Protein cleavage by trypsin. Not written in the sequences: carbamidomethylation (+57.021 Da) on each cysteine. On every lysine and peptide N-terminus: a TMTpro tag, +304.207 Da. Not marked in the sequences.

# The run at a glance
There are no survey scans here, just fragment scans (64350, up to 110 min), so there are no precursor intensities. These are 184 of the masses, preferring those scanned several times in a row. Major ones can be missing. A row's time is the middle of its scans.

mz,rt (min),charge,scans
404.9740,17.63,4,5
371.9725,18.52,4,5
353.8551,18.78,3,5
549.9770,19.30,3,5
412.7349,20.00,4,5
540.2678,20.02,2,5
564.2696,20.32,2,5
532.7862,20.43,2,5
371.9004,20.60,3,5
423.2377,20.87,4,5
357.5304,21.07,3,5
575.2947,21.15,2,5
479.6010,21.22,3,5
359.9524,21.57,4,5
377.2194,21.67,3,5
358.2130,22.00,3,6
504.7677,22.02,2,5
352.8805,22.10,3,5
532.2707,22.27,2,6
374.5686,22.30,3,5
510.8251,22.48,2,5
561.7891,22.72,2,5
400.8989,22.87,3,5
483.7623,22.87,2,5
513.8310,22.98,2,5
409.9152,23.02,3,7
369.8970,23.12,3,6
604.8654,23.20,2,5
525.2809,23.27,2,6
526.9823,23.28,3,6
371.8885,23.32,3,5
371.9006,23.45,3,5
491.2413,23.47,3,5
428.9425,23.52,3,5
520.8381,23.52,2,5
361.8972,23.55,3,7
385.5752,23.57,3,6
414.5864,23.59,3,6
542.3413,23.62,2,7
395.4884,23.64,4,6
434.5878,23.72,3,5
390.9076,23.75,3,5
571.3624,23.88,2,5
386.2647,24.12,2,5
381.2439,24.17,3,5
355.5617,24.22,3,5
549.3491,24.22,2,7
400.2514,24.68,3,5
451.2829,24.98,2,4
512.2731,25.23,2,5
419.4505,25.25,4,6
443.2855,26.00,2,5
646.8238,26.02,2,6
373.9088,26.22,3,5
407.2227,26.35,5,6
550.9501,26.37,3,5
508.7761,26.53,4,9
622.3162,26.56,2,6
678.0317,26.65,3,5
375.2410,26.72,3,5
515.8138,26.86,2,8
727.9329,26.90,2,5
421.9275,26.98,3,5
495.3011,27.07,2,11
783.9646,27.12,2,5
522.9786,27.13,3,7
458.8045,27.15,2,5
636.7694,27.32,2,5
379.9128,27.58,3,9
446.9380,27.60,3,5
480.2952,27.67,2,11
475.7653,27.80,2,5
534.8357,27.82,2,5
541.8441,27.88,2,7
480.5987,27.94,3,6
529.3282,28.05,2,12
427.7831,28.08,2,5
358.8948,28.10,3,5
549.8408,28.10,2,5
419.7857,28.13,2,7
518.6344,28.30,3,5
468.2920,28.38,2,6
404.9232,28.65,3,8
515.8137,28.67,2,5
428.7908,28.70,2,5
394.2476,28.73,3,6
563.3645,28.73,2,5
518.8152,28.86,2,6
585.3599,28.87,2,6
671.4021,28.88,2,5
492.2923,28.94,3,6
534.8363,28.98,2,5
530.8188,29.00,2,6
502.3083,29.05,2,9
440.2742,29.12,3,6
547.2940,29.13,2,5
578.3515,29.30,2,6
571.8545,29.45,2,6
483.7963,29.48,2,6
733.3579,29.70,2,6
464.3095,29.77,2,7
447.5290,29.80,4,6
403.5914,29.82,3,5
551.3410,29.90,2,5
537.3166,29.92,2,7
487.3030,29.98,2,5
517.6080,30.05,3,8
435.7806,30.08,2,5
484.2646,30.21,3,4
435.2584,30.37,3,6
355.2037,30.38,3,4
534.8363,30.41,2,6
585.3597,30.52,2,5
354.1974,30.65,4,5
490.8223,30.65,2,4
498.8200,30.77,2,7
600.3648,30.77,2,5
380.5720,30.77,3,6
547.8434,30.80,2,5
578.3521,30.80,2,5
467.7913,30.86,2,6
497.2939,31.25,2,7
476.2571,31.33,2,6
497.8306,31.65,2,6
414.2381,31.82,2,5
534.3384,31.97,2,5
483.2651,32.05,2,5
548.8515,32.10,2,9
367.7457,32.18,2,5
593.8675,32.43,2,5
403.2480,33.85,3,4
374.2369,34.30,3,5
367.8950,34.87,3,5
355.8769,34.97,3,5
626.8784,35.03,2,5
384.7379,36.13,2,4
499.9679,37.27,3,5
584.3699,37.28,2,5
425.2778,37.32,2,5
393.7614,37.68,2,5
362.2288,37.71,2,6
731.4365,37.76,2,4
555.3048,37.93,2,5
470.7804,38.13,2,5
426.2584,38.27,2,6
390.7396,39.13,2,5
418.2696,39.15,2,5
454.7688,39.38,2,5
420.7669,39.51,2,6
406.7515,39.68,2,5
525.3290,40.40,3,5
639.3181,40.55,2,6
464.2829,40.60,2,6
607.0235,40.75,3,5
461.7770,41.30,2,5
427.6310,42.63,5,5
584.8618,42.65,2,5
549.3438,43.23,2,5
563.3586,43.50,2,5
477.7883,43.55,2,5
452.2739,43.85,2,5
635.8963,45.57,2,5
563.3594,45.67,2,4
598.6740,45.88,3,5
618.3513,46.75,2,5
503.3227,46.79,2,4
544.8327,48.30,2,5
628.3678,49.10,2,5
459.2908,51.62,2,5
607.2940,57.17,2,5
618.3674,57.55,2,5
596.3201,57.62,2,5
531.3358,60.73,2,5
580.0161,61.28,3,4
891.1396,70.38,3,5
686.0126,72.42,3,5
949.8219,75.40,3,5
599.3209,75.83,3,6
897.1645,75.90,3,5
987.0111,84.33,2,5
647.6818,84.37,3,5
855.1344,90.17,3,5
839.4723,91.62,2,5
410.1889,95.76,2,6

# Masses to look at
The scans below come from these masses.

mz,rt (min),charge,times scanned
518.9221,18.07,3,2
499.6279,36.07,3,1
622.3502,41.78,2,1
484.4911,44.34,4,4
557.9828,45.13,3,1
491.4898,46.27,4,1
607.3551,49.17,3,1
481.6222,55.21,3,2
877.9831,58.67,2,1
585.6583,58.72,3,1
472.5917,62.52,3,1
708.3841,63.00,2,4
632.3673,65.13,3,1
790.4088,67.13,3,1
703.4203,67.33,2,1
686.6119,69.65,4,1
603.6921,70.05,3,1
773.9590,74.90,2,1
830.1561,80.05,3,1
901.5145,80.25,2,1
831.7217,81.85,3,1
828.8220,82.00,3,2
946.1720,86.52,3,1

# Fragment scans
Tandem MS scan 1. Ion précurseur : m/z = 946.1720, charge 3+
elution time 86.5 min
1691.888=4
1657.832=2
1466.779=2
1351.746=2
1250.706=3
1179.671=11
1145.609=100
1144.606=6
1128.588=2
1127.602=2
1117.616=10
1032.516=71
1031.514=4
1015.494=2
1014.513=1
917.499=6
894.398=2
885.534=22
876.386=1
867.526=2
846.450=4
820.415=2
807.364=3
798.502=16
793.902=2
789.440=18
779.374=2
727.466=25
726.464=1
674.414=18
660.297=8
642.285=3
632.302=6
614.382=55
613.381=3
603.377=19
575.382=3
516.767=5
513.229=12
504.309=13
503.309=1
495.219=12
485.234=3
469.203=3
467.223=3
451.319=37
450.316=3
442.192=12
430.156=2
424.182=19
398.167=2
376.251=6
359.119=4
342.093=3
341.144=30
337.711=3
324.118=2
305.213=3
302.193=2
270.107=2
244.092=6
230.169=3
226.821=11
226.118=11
Peak labels: int PQ at 226.118 | int DQ at 244.092 | cleaved tag at 305.213 | int PQD at 341.144 | int DQD at 359.119 | b1 at 376.251 | int ADQD at 430.156 | int PQDT at 442.192 | y1 at 451.319 | b2 at 504.309 | int PQDTA at 513.229 | a3 at 575.382 | b3 at 603.377 | y2 at 614.382 | int PQDTAF at 660.297 | b4 at 674.414 | y3 at 727.466 | b5 at 789.440 | y4 at 798.502 | y12++ at 846.450 | y5-H2O at 867.526 | y5 at 885.534 | b6 at 917.499 | b7-H2O at 1014.513 | b7-NH3 at 1015.494 | b7 at 1032.516 | a8 at 1117.616 | b8-H2O at 1127.602 | b8-NH3 at 1128.588 | b8 at 1145.609 | y7 at 1179.671 | y8 at 1250.706 | y9 at 1351.746 | y10 at 1466.779 | b13 at 1657.832 | y12 at 1691.888
Ranked matches:
  AQVADQDIPQDTAFFSALYK: high

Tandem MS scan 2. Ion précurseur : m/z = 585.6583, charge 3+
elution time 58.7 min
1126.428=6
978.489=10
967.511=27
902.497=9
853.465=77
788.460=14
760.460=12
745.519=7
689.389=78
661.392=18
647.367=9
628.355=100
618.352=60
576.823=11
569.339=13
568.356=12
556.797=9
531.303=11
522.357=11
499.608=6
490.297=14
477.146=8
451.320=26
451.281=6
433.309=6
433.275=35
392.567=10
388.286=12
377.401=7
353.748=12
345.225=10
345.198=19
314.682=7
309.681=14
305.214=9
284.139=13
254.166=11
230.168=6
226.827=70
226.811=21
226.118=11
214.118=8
Peak labels: int VN at 214.118 | int PQ at 226.118 | int PW at 284.139 | cleaved tag at 305.214 | y5++ at 314.682 | y3 at 345.225 | b1 at 433.275 | b2 at 490.297 | y4 at 531.303 | b3 at 618.352 | y5 at 628.355 | a4 at 661.392 | b4 at 689.389 | a5 at 760.460 | b5 at 788.460 | y7 at 853.465 | b6 at 902.497 | y8 at 967.511
Ranked matches:
  QGQAVNPQPWLGR: high

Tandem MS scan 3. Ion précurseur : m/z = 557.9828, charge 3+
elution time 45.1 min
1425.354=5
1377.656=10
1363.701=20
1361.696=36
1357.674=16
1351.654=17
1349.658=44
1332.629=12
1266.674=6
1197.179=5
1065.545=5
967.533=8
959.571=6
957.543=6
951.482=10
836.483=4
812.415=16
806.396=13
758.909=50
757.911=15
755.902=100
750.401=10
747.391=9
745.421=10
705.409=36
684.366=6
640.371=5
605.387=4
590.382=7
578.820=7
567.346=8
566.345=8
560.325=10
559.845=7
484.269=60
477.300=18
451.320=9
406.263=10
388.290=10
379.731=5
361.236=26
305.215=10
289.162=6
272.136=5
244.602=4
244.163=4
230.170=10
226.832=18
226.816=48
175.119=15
Peak labels: y1 at 175.119 | y2-NH3 at 272.136 | y2 at 289.162 | cleaved tag at 305.215 | y3++ at 361.236 | b1 at 406.263 | b2 at 477.300 | y5++ at 484.269 | b3 at 590.382 | b4 at 705.409 | y4 at 836.483 | b6 at 951.482 | y5 at 967.533 | y8 at 1266.674
Ranked matches:
  TAIDMDKNR: high

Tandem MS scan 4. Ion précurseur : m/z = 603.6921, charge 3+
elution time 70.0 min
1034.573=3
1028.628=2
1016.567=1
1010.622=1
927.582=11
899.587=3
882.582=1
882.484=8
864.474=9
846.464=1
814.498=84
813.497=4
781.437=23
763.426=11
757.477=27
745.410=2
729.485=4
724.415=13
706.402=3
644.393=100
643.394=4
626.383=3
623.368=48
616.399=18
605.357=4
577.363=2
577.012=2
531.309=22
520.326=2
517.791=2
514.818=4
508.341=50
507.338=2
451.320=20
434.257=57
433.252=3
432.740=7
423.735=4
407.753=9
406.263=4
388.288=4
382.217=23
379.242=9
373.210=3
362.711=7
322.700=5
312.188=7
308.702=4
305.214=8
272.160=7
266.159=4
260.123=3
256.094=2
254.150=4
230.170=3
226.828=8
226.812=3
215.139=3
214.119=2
Peak labels: int LT at 215.139 | int GLT-H2O at 254.150 | int TGT at 260.123 | int GLT at 272.160 | cleaved tag at 305.214 | y3++ at 312.188 | y4++ at 362.711 | int LTGT at 373.210 | y5-H2O++ at 382.217 | a1 at 406.263 | y6-H2O++ at 432.740 | b1 at 434.257 | y1 at 451.320 | y2 at 508.341 | y8-H2O++ at 517.791 | b2 at 531.309 | y3-H2O at 605.357 | a3 at 616.399 | y3 at 623.368 | b3-H2O at 626.383 | b3 at 644.393 | y4-H2O at 706.402 | y4 at 724.415 | a4 at 729.485 | b4 at 757.477 | y5-H2O at 763.426 | y5 at 781.437 | b5 at 814.498 | y6-H2O at 864.474 | y6 at 882.484 | a6 at 899.587 | b6 at 927.582 | b7-H2O at 1010.622 | b7 at 1028.628 | y8-H2O at 1034.573
Ranked matches:
  EPIIGLTGTN(+0.98)GK: high

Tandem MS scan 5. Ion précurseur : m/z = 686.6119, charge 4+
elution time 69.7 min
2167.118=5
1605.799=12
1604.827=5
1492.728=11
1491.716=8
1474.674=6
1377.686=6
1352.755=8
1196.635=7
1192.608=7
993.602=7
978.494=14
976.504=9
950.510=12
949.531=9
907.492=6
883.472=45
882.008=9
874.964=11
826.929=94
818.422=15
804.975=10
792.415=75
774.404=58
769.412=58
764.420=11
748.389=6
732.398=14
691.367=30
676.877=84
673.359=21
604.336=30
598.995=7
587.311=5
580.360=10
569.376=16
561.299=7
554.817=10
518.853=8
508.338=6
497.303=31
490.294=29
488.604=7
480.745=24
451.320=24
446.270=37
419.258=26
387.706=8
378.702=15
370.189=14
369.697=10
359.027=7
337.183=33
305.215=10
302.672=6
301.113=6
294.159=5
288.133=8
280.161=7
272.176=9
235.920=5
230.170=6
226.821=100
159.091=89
Peak labels: immonium W at 159.091 | int TW at 288.133 | int N(+0.98)GQ at 301.113 | cleaved tag at 305.215 | b1 at 419.258 | y4 at 446.270 | b2 at 490.294 | y6++ at 497.303 | y7++ at 554.817 | y5 at 561.299 | b3-NH3 at 587.311 | b3 at 604.336 | b4-H2O at 673.359 | y9++ at 676.877 | b4 at 691.367 | y10-NH3++ at 732.398 | a5 at 764.420 | y11++ at 769.412 | b5-H2O at 774.404 | b5 at 792.415 | y12-NH3++ at 818.422 | y12++ at 826.929 | y13-NH3++ at 874.964 | y13++ at 883.472 | y14++ at 976.504 | b6 at 978.494 | y6 at 993.602 | y9 at 1352.755
Ranked matches:
  NANSTWLN(+0.98)GQPFDKDLSAR: high

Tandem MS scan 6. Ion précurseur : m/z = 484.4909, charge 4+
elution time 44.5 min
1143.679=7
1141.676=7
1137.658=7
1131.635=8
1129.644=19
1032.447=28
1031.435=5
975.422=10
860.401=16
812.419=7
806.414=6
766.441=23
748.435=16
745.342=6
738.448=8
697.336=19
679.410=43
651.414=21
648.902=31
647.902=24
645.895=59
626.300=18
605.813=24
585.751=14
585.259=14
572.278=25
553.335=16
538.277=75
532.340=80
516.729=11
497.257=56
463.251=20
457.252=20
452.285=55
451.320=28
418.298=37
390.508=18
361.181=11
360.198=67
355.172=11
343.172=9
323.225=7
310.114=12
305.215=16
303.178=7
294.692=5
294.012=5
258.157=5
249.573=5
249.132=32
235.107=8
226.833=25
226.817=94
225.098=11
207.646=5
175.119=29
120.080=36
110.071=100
Peak labels: immonium H at 110.071 | immonium F at 120.080 | y1 at 175.119 | int SH at 225.098 | int FS at 235.107 | y4++ at 249.132 | y2 at 303.178 | cleaved tag at 305.215 | int HGD at 310.114 | y3-NH3 at 343.172 | y3 at 360.198 | y10+++ at 390.508 | b1 at 418.298 | y4 at 497.257 | y9++ at 516.729 | b2 at 532.340 | b7++ at 538.277 | y10++ at 585.259 | y5 at 626.300 | a3 at 651.414 | b3 at 679.410 | y6 at 697.336 | a4 at 738.448 | b4-H2O at 748.435 | b4 at 766.441 | y7 at 860.401 | y8 at 975.422 | y9 at 1032.447
Ranked matches:
  LNFSHGDYAEHGQR: high

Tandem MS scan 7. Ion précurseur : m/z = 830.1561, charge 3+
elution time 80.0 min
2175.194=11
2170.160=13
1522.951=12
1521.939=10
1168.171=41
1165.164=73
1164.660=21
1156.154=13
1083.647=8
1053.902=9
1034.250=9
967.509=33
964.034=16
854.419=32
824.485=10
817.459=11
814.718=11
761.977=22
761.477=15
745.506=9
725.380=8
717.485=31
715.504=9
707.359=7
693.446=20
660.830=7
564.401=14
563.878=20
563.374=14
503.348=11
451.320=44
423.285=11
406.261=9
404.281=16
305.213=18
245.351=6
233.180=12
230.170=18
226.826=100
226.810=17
Peak labels: cleaved tag at 305.213 | b1 at 406.261 | y1 at 451.320 | y4++ at 563.374 | y2 at 564.401 | y3 at 693.446 | b3-H2O at 707.359 | b3 at 725.380 | y8++ at 761.477 | y8++ isotope at 761.977 | parent-NH3+++ at 824.485 | b4 at 854.419 | b5 at 967.509 | y8 at 1521.939 | y8 isotope at 1522.951
Ranked matches:
  TW(+3.99)EEIPALDKELK: fairly high

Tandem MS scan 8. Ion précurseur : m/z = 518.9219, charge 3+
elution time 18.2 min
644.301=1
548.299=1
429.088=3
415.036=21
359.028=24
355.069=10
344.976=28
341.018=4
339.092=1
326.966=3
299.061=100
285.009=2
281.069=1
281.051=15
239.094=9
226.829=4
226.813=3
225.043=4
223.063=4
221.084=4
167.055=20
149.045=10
Peak labels: none
Ranked matches: none found

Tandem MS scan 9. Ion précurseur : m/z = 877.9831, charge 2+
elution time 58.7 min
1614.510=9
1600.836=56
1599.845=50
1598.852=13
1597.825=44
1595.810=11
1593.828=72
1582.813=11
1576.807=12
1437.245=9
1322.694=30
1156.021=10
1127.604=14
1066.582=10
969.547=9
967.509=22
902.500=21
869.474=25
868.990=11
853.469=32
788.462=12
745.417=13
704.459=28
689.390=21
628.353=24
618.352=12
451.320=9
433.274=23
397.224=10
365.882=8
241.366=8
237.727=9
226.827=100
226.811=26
The same neutral mass as scan 2, in a different charge state and at about the same time. Recurring here: that scan's b1, b3, b4, b5, b6, y5, y7 and y8.
Peak labels: int PWL at 397.224 | b1 at 433.274 | b3 at 618.352 | y5 at 628.353 | b4 at 689.390 | b5 at 788.462 | y7 at 853.469 | parent-H2O++ at 868.990 | parent-NH3++ at 869.474 | b6 at 902.500 | y8 at 967.509 | y9 at 1066.582 | b8 at 1127.604 | y12 at 1322.694
Ranked matches:
  QGQAVNPQPWLGR: high

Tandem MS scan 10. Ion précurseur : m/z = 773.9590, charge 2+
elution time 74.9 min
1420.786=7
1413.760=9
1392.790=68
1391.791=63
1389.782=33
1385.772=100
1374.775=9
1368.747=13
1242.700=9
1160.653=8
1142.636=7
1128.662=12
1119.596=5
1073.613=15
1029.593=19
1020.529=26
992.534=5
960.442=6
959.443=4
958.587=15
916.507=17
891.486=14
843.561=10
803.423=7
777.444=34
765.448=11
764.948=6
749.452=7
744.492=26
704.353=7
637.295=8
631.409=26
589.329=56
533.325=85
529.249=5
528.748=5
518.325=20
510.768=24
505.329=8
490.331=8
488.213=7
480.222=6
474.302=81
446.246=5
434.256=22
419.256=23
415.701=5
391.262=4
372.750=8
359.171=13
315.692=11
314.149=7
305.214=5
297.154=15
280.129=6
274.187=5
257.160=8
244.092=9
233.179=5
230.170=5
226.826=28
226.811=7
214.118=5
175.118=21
Peak labels: y1 at 175.118 | y2-NH3 at 257.160 | y2 at 274.187 | cleaved tag at 305.214 | a1 at 391.262 | b1 at 419.256 | y4 at 474.302 | a2 at 490.331 | b2 at 518.325 | y5 at 589.329 | b3 at 631.409 | y6 at 704.353 | b4 at 744.492 | parent-H2O++ at 764.948 | parent-NH3++ at 765.448 | y7 at 803.423 | b5 at 843.561 | y8 at 916.507 | b6 at 958.587 | y9 at 1029.593 | b7 at 1073.613 | y10 at 1128.662 | b8-H2O at 1142.636 | b8 at 1160.653
Ranked matches:
  NVLLVDDSIVR: high

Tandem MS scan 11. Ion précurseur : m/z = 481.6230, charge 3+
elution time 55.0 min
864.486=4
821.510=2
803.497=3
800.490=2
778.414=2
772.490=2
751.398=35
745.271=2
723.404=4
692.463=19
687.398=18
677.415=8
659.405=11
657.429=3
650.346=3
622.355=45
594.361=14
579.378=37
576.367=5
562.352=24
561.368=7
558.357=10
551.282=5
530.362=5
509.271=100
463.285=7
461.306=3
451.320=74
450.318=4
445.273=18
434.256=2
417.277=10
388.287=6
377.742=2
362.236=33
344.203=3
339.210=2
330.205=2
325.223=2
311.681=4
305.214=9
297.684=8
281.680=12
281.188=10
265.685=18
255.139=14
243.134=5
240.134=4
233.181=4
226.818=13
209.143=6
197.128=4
Peak labels: int IE at 243.134 | y2-NH3++ at 281.680 | cleaved tag at 305.214 | b1 at 362.236 | b2-CH4SO at 445.273 | y1 at 451.320 | b2 at 509.271 | b3-CH4SO at 558.357 | y2-H2O at 561.368 | y2-NH3 at 562.352 | y2 at 579.378 | a3 at 594.361 | b3 at 622.355 | b4-CH4SO at 687.398 | y3 at 692.463 | a4 at 723.404 | b4 at 751.398 | y4-H2O at 803.497 | y4 at 821.510 | b5 at 864.486
Ranked matches:
  GM(+15.99)IELQK: high

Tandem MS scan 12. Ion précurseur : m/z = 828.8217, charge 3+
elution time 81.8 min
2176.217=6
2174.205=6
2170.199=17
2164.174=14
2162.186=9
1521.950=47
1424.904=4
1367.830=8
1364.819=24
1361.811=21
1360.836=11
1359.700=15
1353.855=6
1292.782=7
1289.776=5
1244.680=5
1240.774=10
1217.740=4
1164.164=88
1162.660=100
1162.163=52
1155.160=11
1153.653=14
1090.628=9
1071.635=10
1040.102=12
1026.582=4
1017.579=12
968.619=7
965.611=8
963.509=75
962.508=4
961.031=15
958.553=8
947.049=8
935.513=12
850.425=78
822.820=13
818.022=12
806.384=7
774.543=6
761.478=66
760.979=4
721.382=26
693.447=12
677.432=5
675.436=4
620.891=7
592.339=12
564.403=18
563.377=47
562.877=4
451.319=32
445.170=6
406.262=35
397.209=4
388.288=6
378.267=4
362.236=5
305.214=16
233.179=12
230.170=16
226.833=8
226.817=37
Compared with scan 7, this peptide measures about 4.00 Da lighter. Recurring here: scan 7's b1, y1, y2, y3, y4++, y8 and y8++. Moved by the same mass: scan 7's b3 to 721.382, b4 to 850.425, b5 to 963.509.
Peak labels: cleaved tag at 305.214 | a1 at 378.267 | int PALD at 397.209 | b1 at 406.262 | int WEE at 445.170 | y1 at 451.319 | y4++ at 563.377 | y2 at 564.403 | b2 at 592.339 | y5++ at 620.891 | y3-H2O at 675.436 | y6++ at 677.432 | y3 at 693.447 | b3 at 721.382 | y8++ at 761.478 | y9++ at 818.022 | parent-H2O+++ at 822.820 | b4 at 850.425 | a5 at 935.513 | int PALDKE at 958.553 | b11++ at 961.031 | b5 at 963.509 | b12++ at 1017.579 | y12++ at 1040.102 | y5 at 1240.774 | b8 at 1244.680 | y6 at 1353.855 | b9 at 1359.700 | y7 at 1424.904 | y8 at 1521.950
Ranked matches:
  TWEEIPALDKELK: high

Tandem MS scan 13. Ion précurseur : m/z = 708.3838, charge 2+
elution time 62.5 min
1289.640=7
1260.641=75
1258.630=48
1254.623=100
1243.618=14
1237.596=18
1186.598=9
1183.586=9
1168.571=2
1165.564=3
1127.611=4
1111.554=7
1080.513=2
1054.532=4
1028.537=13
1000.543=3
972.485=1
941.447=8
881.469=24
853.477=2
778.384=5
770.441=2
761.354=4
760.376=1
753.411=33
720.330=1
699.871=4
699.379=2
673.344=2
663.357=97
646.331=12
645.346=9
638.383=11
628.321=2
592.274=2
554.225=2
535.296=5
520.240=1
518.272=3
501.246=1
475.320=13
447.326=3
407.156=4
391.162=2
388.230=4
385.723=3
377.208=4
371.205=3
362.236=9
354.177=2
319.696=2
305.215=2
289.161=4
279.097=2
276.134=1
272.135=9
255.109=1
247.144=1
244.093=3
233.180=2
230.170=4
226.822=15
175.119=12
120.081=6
Peak labels: immonium F at 120.081 | y1 at 175.119 | int DQ at 244.093 | int FV at 247.144 | y2-NH3 at 272.135 | int QF at 276.134 | int YD at 279.097 | y2 at 289.161 | cleaved tag at 305.215 | b1 at 362.236 | y3-NH3 at 371.205 | y3 at 388.230 | int DQF at 391.162 | int YDQ at 407.156 | a2 at 447.326 | b2 at 475.320 | y4-NH3 at 518.272 | int IYDQ at 520.240 | y4 at 535.296 | int YDQF at 554.225 | b3 at 638.383 | y5-NH3 at 646.331 | y5 at 663.357 | parent-H2O++ at 699.379 | parent-NH3++ at 699.871 | b4 at 753.411 | y6-H2O at 760.376 | y6-NH3 at 761.354 | y6 at 778.384 | a5 at 853.477 | b5 at 881.469 | y7 at 941.447 | a6 at 1000.543 | b6 at 1028.537 | y8 at 1054.532 | b7 at 1127.611
Ranked matches:
  GIYDQFVNR: high

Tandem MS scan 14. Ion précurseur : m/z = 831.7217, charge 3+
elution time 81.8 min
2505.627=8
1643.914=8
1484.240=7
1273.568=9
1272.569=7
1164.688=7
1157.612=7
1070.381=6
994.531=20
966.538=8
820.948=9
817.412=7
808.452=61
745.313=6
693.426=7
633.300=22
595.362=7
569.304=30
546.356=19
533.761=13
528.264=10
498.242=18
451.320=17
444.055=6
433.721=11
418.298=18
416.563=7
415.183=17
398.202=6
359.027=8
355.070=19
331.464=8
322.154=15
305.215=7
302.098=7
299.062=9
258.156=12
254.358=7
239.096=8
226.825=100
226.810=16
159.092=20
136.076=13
Peak labels: immonium Y at 136.076 | immonium W at 159.092 | y2-CH4SO at 258.156 | cleaved tag at 305.215 | y2 at 322.154 | b1 at 418.298 | b2 at 546.356 | y5-CH4SO at 569.304 | y5 at 633.300 | b3 at 693.426 | b4 at 808.452 | a5 at 966.538 | b5 at 994.531 | y12-CH4SO at 1272.569 | y12-CH4SO isotope at 1273.568
Ranked matches:
  IQFDWYPTSDSTDPVDM(+15.99)R: fairly high

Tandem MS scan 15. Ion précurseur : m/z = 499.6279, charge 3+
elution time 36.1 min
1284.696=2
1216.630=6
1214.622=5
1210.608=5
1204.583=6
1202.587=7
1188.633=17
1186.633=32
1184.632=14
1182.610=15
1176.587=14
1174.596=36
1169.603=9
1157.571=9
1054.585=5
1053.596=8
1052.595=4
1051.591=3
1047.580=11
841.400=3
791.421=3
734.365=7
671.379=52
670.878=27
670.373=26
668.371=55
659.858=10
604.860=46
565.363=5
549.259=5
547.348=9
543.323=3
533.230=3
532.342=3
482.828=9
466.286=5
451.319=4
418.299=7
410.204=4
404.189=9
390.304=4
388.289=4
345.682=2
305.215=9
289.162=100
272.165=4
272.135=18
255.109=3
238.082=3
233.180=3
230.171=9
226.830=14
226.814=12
Peak labels: y2-NH3 at 272.135 | y2 at 289.162 | cleaved tag at 305.215 | a1 at 390.304 | y3 at 404.189 | b1 at 418.299 | b3++ at 482.828 | b2 at 532.342 | y4 at 533.230 | b4++ at 547.348 | b5++ at 604.860 | int NKED at 791.421
Ranked matches:
  LNKEDNR: medium

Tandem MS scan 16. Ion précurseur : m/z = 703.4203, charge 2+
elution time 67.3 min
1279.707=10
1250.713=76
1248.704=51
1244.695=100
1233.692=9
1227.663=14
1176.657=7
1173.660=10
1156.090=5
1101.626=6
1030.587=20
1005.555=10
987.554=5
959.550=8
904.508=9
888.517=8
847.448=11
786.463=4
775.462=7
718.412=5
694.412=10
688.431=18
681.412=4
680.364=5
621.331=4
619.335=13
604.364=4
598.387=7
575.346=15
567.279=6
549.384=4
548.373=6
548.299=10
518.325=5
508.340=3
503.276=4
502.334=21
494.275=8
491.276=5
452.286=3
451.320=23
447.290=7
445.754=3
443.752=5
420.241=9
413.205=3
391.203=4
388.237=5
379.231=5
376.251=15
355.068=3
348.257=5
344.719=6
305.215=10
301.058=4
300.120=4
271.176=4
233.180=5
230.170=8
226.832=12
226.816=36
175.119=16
Peak labels: y1 at 175.119 | y2-NH3 at 271.176 | cleaved tag at 305.215 | a1 at 348.257 | b1 at 376.251 | b2 at 447.290 | y4 at 502.334 | b3 at 518.325 | b4 at 575.346 | b5 at 688.431 | parent-H2O++ at 694.412 | y6 at 718.412 | b6 at 775.462 | y8 at 888.517 | b7 at 904.508 | y9 at 959.550 | b8 at 1005.555 | y10 at 1030.587
Ranked matches:
  AAAGISETLLR: high

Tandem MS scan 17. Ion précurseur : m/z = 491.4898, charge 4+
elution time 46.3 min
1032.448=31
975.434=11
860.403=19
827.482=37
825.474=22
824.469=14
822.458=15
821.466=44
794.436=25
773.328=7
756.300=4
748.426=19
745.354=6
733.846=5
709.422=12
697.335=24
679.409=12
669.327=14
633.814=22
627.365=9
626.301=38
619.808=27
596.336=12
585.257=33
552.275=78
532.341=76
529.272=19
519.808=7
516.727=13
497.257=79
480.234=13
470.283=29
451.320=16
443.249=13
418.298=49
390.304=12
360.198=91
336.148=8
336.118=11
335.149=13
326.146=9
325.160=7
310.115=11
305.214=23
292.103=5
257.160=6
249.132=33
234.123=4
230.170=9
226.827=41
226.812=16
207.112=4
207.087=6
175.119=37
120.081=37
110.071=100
Relative to scan 6, this peptide measures about 28.00 Da heavier. Recurring here: that scan's y4++, y5, y6, y7, y8, y9, y9++ and y10++. Moved by the same mass, divided by the ion's charge: that scan's b4 to 794.436, b7++ to 552.275.
Peak labels: immonium H at 110.071 | immonium F at 120.081 | y1 at 175.119 | y4++ at 249.132 | int S(+27.99)HG-H2O at 292.103 | cleaved tag at 305.214 | int S(+27.99)HG at 310.115 | int GDY at 336.118 | y3 at 360.198 | a1 at 390.304 | b1 at 418.298 | y4-NH3 at 480.234 | y4 at 497.257 | y9++ at 516.727 | b2 at 532.341 | b7++ at 552.275 | y10++ at 585.257 | y5 at 626.301 | b9++ at 669.327 | b3 at 679.409 | y6 at 697.335 | b10++ at 733.846 | y13++ at 773.328 | b4 at 794.436 | y7 at 860.403 | y8 at 975.434 | y9 at 1032.448
Ranked matches:
  LNFS(+27.99)HGDYAEHGQR: fairly high

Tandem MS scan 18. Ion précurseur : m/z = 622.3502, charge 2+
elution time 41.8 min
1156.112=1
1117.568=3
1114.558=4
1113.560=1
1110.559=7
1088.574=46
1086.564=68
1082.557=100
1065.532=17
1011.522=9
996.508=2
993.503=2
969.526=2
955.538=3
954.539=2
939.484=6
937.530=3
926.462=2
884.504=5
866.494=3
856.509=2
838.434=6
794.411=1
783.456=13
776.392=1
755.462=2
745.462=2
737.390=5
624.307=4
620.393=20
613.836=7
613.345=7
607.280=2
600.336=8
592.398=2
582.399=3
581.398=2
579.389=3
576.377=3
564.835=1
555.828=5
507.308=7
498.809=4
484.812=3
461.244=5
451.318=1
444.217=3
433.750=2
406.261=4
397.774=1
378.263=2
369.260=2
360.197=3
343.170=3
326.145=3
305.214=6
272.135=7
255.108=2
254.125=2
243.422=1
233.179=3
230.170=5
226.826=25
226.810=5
Peak labels: y2-NH3 at 272.135 | cleaved tag at 305.214 | y3-NH3 at 343.170 | y3 at 360.197 | a1 at 378.263 | b1 at 406.261 | y4-NH3 at 444.217 | y4 at 461.244 | b2 at 507.308 | a3 at 592.398 | y5-NH3 at 607.280 | parent-H2O++ at 613.345 | parent-NH3++ at 613.836 | b3 at 620.393 | y5 at 624.307 | y6 at 737.390 | a4 at 755.462 | b4 at 783.456 | y7 at 838.434 | a5 at 856.509 | b5-H2O at 866.494 | b5 at 884.504 | b6-H2O at 937.530 | b6 at 955.538
Ranked matches:
  TTLYTANR: high

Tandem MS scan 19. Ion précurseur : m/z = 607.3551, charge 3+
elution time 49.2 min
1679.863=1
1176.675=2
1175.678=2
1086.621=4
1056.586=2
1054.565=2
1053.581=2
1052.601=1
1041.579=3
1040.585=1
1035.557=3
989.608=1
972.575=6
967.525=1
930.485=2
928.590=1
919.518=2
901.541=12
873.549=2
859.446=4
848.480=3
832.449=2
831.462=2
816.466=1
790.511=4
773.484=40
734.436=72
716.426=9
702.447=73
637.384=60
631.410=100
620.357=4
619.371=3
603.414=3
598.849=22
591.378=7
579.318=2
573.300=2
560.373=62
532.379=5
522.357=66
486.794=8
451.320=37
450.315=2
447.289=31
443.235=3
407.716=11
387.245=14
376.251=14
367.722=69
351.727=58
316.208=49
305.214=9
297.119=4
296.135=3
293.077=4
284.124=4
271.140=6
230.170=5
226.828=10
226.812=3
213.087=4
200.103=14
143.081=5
Peak labels: int AA at 143.081 | int AQ at 200.103 | int PN(+0.98) at 213.087 | int AAQ at 271.140 | int PN(+0.98)A at 284.124 | cleaved tag at 305.214 | y4++ at 367.722 | b1 at 376.251 | b2 at 447.289 | y1 at 451.320 | y2 at 522.357 | a3 at 532.379 | b3 at 560.373 | a4 at 603.414 | y3-H2O at 619.371 | y3-NH3 at 620.357 | b4 at 631.410 | y3 at 637.384 | b5 at 702.447 | y4-H2O at 716.426 | y4 at 734.436 | b6 at 773.484 | y5 at 848.480 | a7 at 873.549 | b7 at 901.541 | y6 at 919.518 | b8 at 972.575 | b9 at 1086.621
Ranked matches:
  AAIAAAQANPN(+0.98)AK: high

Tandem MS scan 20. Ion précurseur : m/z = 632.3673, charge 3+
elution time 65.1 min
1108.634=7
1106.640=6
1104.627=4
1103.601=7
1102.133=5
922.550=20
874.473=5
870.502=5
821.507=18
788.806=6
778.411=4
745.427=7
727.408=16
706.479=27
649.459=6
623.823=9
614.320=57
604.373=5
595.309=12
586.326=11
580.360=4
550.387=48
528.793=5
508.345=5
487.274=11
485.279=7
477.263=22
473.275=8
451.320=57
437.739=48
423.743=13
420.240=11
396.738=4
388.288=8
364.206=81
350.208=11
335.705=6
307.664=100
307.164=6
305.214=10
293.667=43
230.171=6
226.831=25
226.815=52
Peak labels: cleaved tag at 305.214 | b3++ at 307.664 | b4++ at 364.206 | b1 at 420.240 | b5++ at 437.739 | y1 at 451.320 | b2 at 477.263 | b6++ at 487.274 | b7-H2O++ at 528.793 | y2 at 550.387 | a3 at 586.326 | b8++ at 595.309 | b3 at 614.320 | b9++ at 623.823 | y3 at 649.459 | y4 at 706.479 | b4 at 727.408 | y5 at 821.507 | b5 at 874.473 | y6 at 922.550
Ranked matches:
  N(+0.98)GHLFVTDGVVK: high

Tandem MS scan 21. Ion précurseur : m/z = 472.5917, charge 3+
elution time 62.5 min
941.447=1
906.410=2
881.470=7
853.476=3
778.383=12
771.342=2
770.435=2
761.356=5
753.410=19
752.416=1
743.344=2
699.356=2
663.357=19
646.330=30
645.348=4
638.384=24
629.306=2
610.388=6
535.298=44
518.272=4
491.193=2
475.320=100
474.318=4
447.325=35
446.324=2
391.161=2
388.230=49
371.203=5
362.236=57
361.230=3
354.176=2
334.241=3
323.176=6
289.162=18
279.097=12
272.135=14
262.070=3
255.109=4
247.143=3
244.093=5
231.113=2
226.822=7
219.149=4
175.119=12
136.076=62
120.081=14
The same neutral mass as scan 13, in a different charge state and at about the same time. Recurring here: that scan's b5, y1, y2, y3, y4, y5, y6 and y7.
Peak labels: immonium F at 120.081 | immonium Y at 136.076 | y1 at 175.119 | int FV-CO at 219.149 | int DQ at 244.093 | int FV at 247.143 | y2-NH3 at 272.135 | int YD at 279.097 | y2 at 289.162 | a1 at 334.241 | b1 at 362.236 | y3-NH3 at 371.203 | y3 at 388.230 | int DQF at 391.161 | a2 at 447.325 | b2 at 475.320 | y4-NH3 at 518.272 | y4 at 535.298 | a3 at 610.388 | b3 at 638.384 | y5-NH3 at 646.330 | y5 at 663.357 | b4 at 753.410 | y6-NH3 at 761.356 | y6 at 778.383 | a5 at 853.476 | b5 at 881.470 | y7 at 941.447
Ranked matches:
  GIYDQFVNR: high

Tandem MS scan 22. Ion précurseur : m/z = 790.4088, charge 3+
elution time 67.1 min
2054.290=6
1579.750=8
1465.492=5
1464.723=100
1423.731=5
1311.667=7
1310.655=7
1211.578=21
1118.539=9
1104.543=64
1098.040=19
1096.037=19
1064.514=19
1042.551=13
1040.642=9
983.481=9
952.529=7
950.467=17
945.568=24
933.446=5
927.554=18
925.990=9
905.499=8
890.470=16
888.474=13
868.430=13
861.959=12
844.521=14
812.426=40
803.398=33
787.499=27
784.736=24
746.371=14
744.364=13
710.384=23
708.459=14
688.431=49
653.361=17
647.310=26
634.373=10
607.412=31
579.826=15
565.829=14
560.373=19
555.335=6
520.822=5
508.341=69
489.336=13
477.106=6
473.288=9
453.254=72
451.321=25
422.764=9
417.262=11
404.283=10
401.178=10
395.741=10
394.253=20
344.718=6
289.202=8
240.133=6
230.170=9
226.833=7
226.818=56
Peak labels: b4++ at 395.741 | y3-NH3 at 401.178 | b1 at 404.283 | b5++ at 453.254 | b8++ at 579.826 | b3 at 634.373 | y6 at 647.310 | b9++ at 653.361 | b10++ at 710.384 | parent-NH3+++ at 784.736 | y8 at 803.398 | b12++ at 812.426 | b13++ at 861.959 | y16++ at 868.430 | b5-NH3 at 888.474 | b14++ at 890.470 | b5 at 905.499 | b15++ at 925.990 | y9-NH3 at 933.446 | y9 at 950.467 | y18++ at 983.481 | b7-NH3 at 1042.551 | y10 at 1064.514 | y11 at 1211.578 | y12 at 1310.655 | y14 at 1464.723 | y15 at 1579.750
Ranked matches:
  VTERDPGVFNFGVGATNER: high
Probably co-isolated: AIAQVGTISANSDETVGK, 3+, precursor 790.44. Ions: y1 at 451.321 | b2 at 489.336 | y2 at 508.341 | b3 at 560.373 | y3 at 607.412 | b4 at 688.431 | y4 at 708.459 | b5 at 787.499 | b6 at 844.521 | b7 at 945.568 | y6 at 952.529 | y10 at 1311.667

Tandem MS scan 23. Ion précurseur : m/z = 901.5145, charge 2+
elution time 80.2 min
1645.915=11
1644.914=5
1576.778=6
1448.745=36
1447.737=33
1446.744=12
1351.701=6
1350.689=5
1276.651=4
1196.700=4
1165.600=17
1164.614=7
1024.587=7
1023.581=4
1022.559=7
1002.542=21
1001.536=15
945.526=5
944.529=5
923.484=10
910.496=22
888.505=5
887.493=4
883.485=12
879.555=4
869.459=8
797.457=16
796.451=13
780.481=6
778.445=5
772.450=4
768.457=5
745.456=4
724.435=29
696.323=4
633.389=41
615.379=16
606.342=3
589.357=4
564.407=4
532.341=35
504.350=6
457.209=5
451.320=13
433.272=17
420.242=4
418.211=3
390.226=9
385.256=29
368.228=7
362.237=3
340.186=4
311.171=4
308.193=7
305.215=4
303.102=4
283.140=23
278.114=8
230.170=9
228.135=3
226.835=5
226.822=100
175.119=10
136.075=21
Peak labels: cleaved tag at 305.215 | b1 at 420.242 | y1 at 451.320 | y2 at 564.407 | b3 at 606.342 | y4 at 780.481 | y5 at 879.555 | b6 at 923.484 | b7 at 1022.559 | y8 at 1196.700 | b10 at 1351.701
Ranked matches:
  DSVSMVVSELK: fairly high

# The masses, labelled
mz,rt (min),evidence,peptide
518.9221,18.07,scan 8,unknown
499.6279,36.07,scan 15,LNKEDNR (uncertain)
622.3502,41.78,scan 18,TTLYTANR
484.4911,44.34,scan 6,LNFSHGDYAEHGQR
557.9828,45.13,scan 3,TAIDMDKNR
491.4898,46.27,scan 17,LNFS(+27.99)HGDYAEHGQR
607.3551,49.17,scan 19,AAIAAAQANPN(+0.98)AK
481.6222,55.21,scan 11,GM(+15.99)IELQK
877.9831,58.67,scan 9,QGQAVNPQPWLGR
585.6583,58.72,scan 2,QGQAVNPQPWLGR
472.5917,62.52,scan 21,GIYDQFVNR
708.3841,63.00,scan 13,GIYDQFVNR
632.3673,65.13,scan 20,N(+0.98)GHLFVTDGVVK
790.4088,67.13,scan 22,VTERDPGVFNFGVGATNER
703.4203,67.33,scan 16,AAAGISETLLR
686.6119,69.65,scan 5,NANSTWLN(+0.98)GQPFDKDLSAR
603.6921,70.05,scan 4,EPIIGLTGTN(+0.98)GK
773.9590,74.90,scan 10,NVLLVDDSIVR
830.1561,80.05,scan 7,TW(+3.99)EEIPALDKELK
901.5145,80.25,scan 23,DSVSMVVSELK
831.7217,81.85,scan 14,IQFDWYPTSDSTDPVDM(+15.99)R
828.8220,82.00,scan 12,TWEEIPALDKELK
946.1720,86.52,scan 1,AQVADQDIPQDTAFFSALYK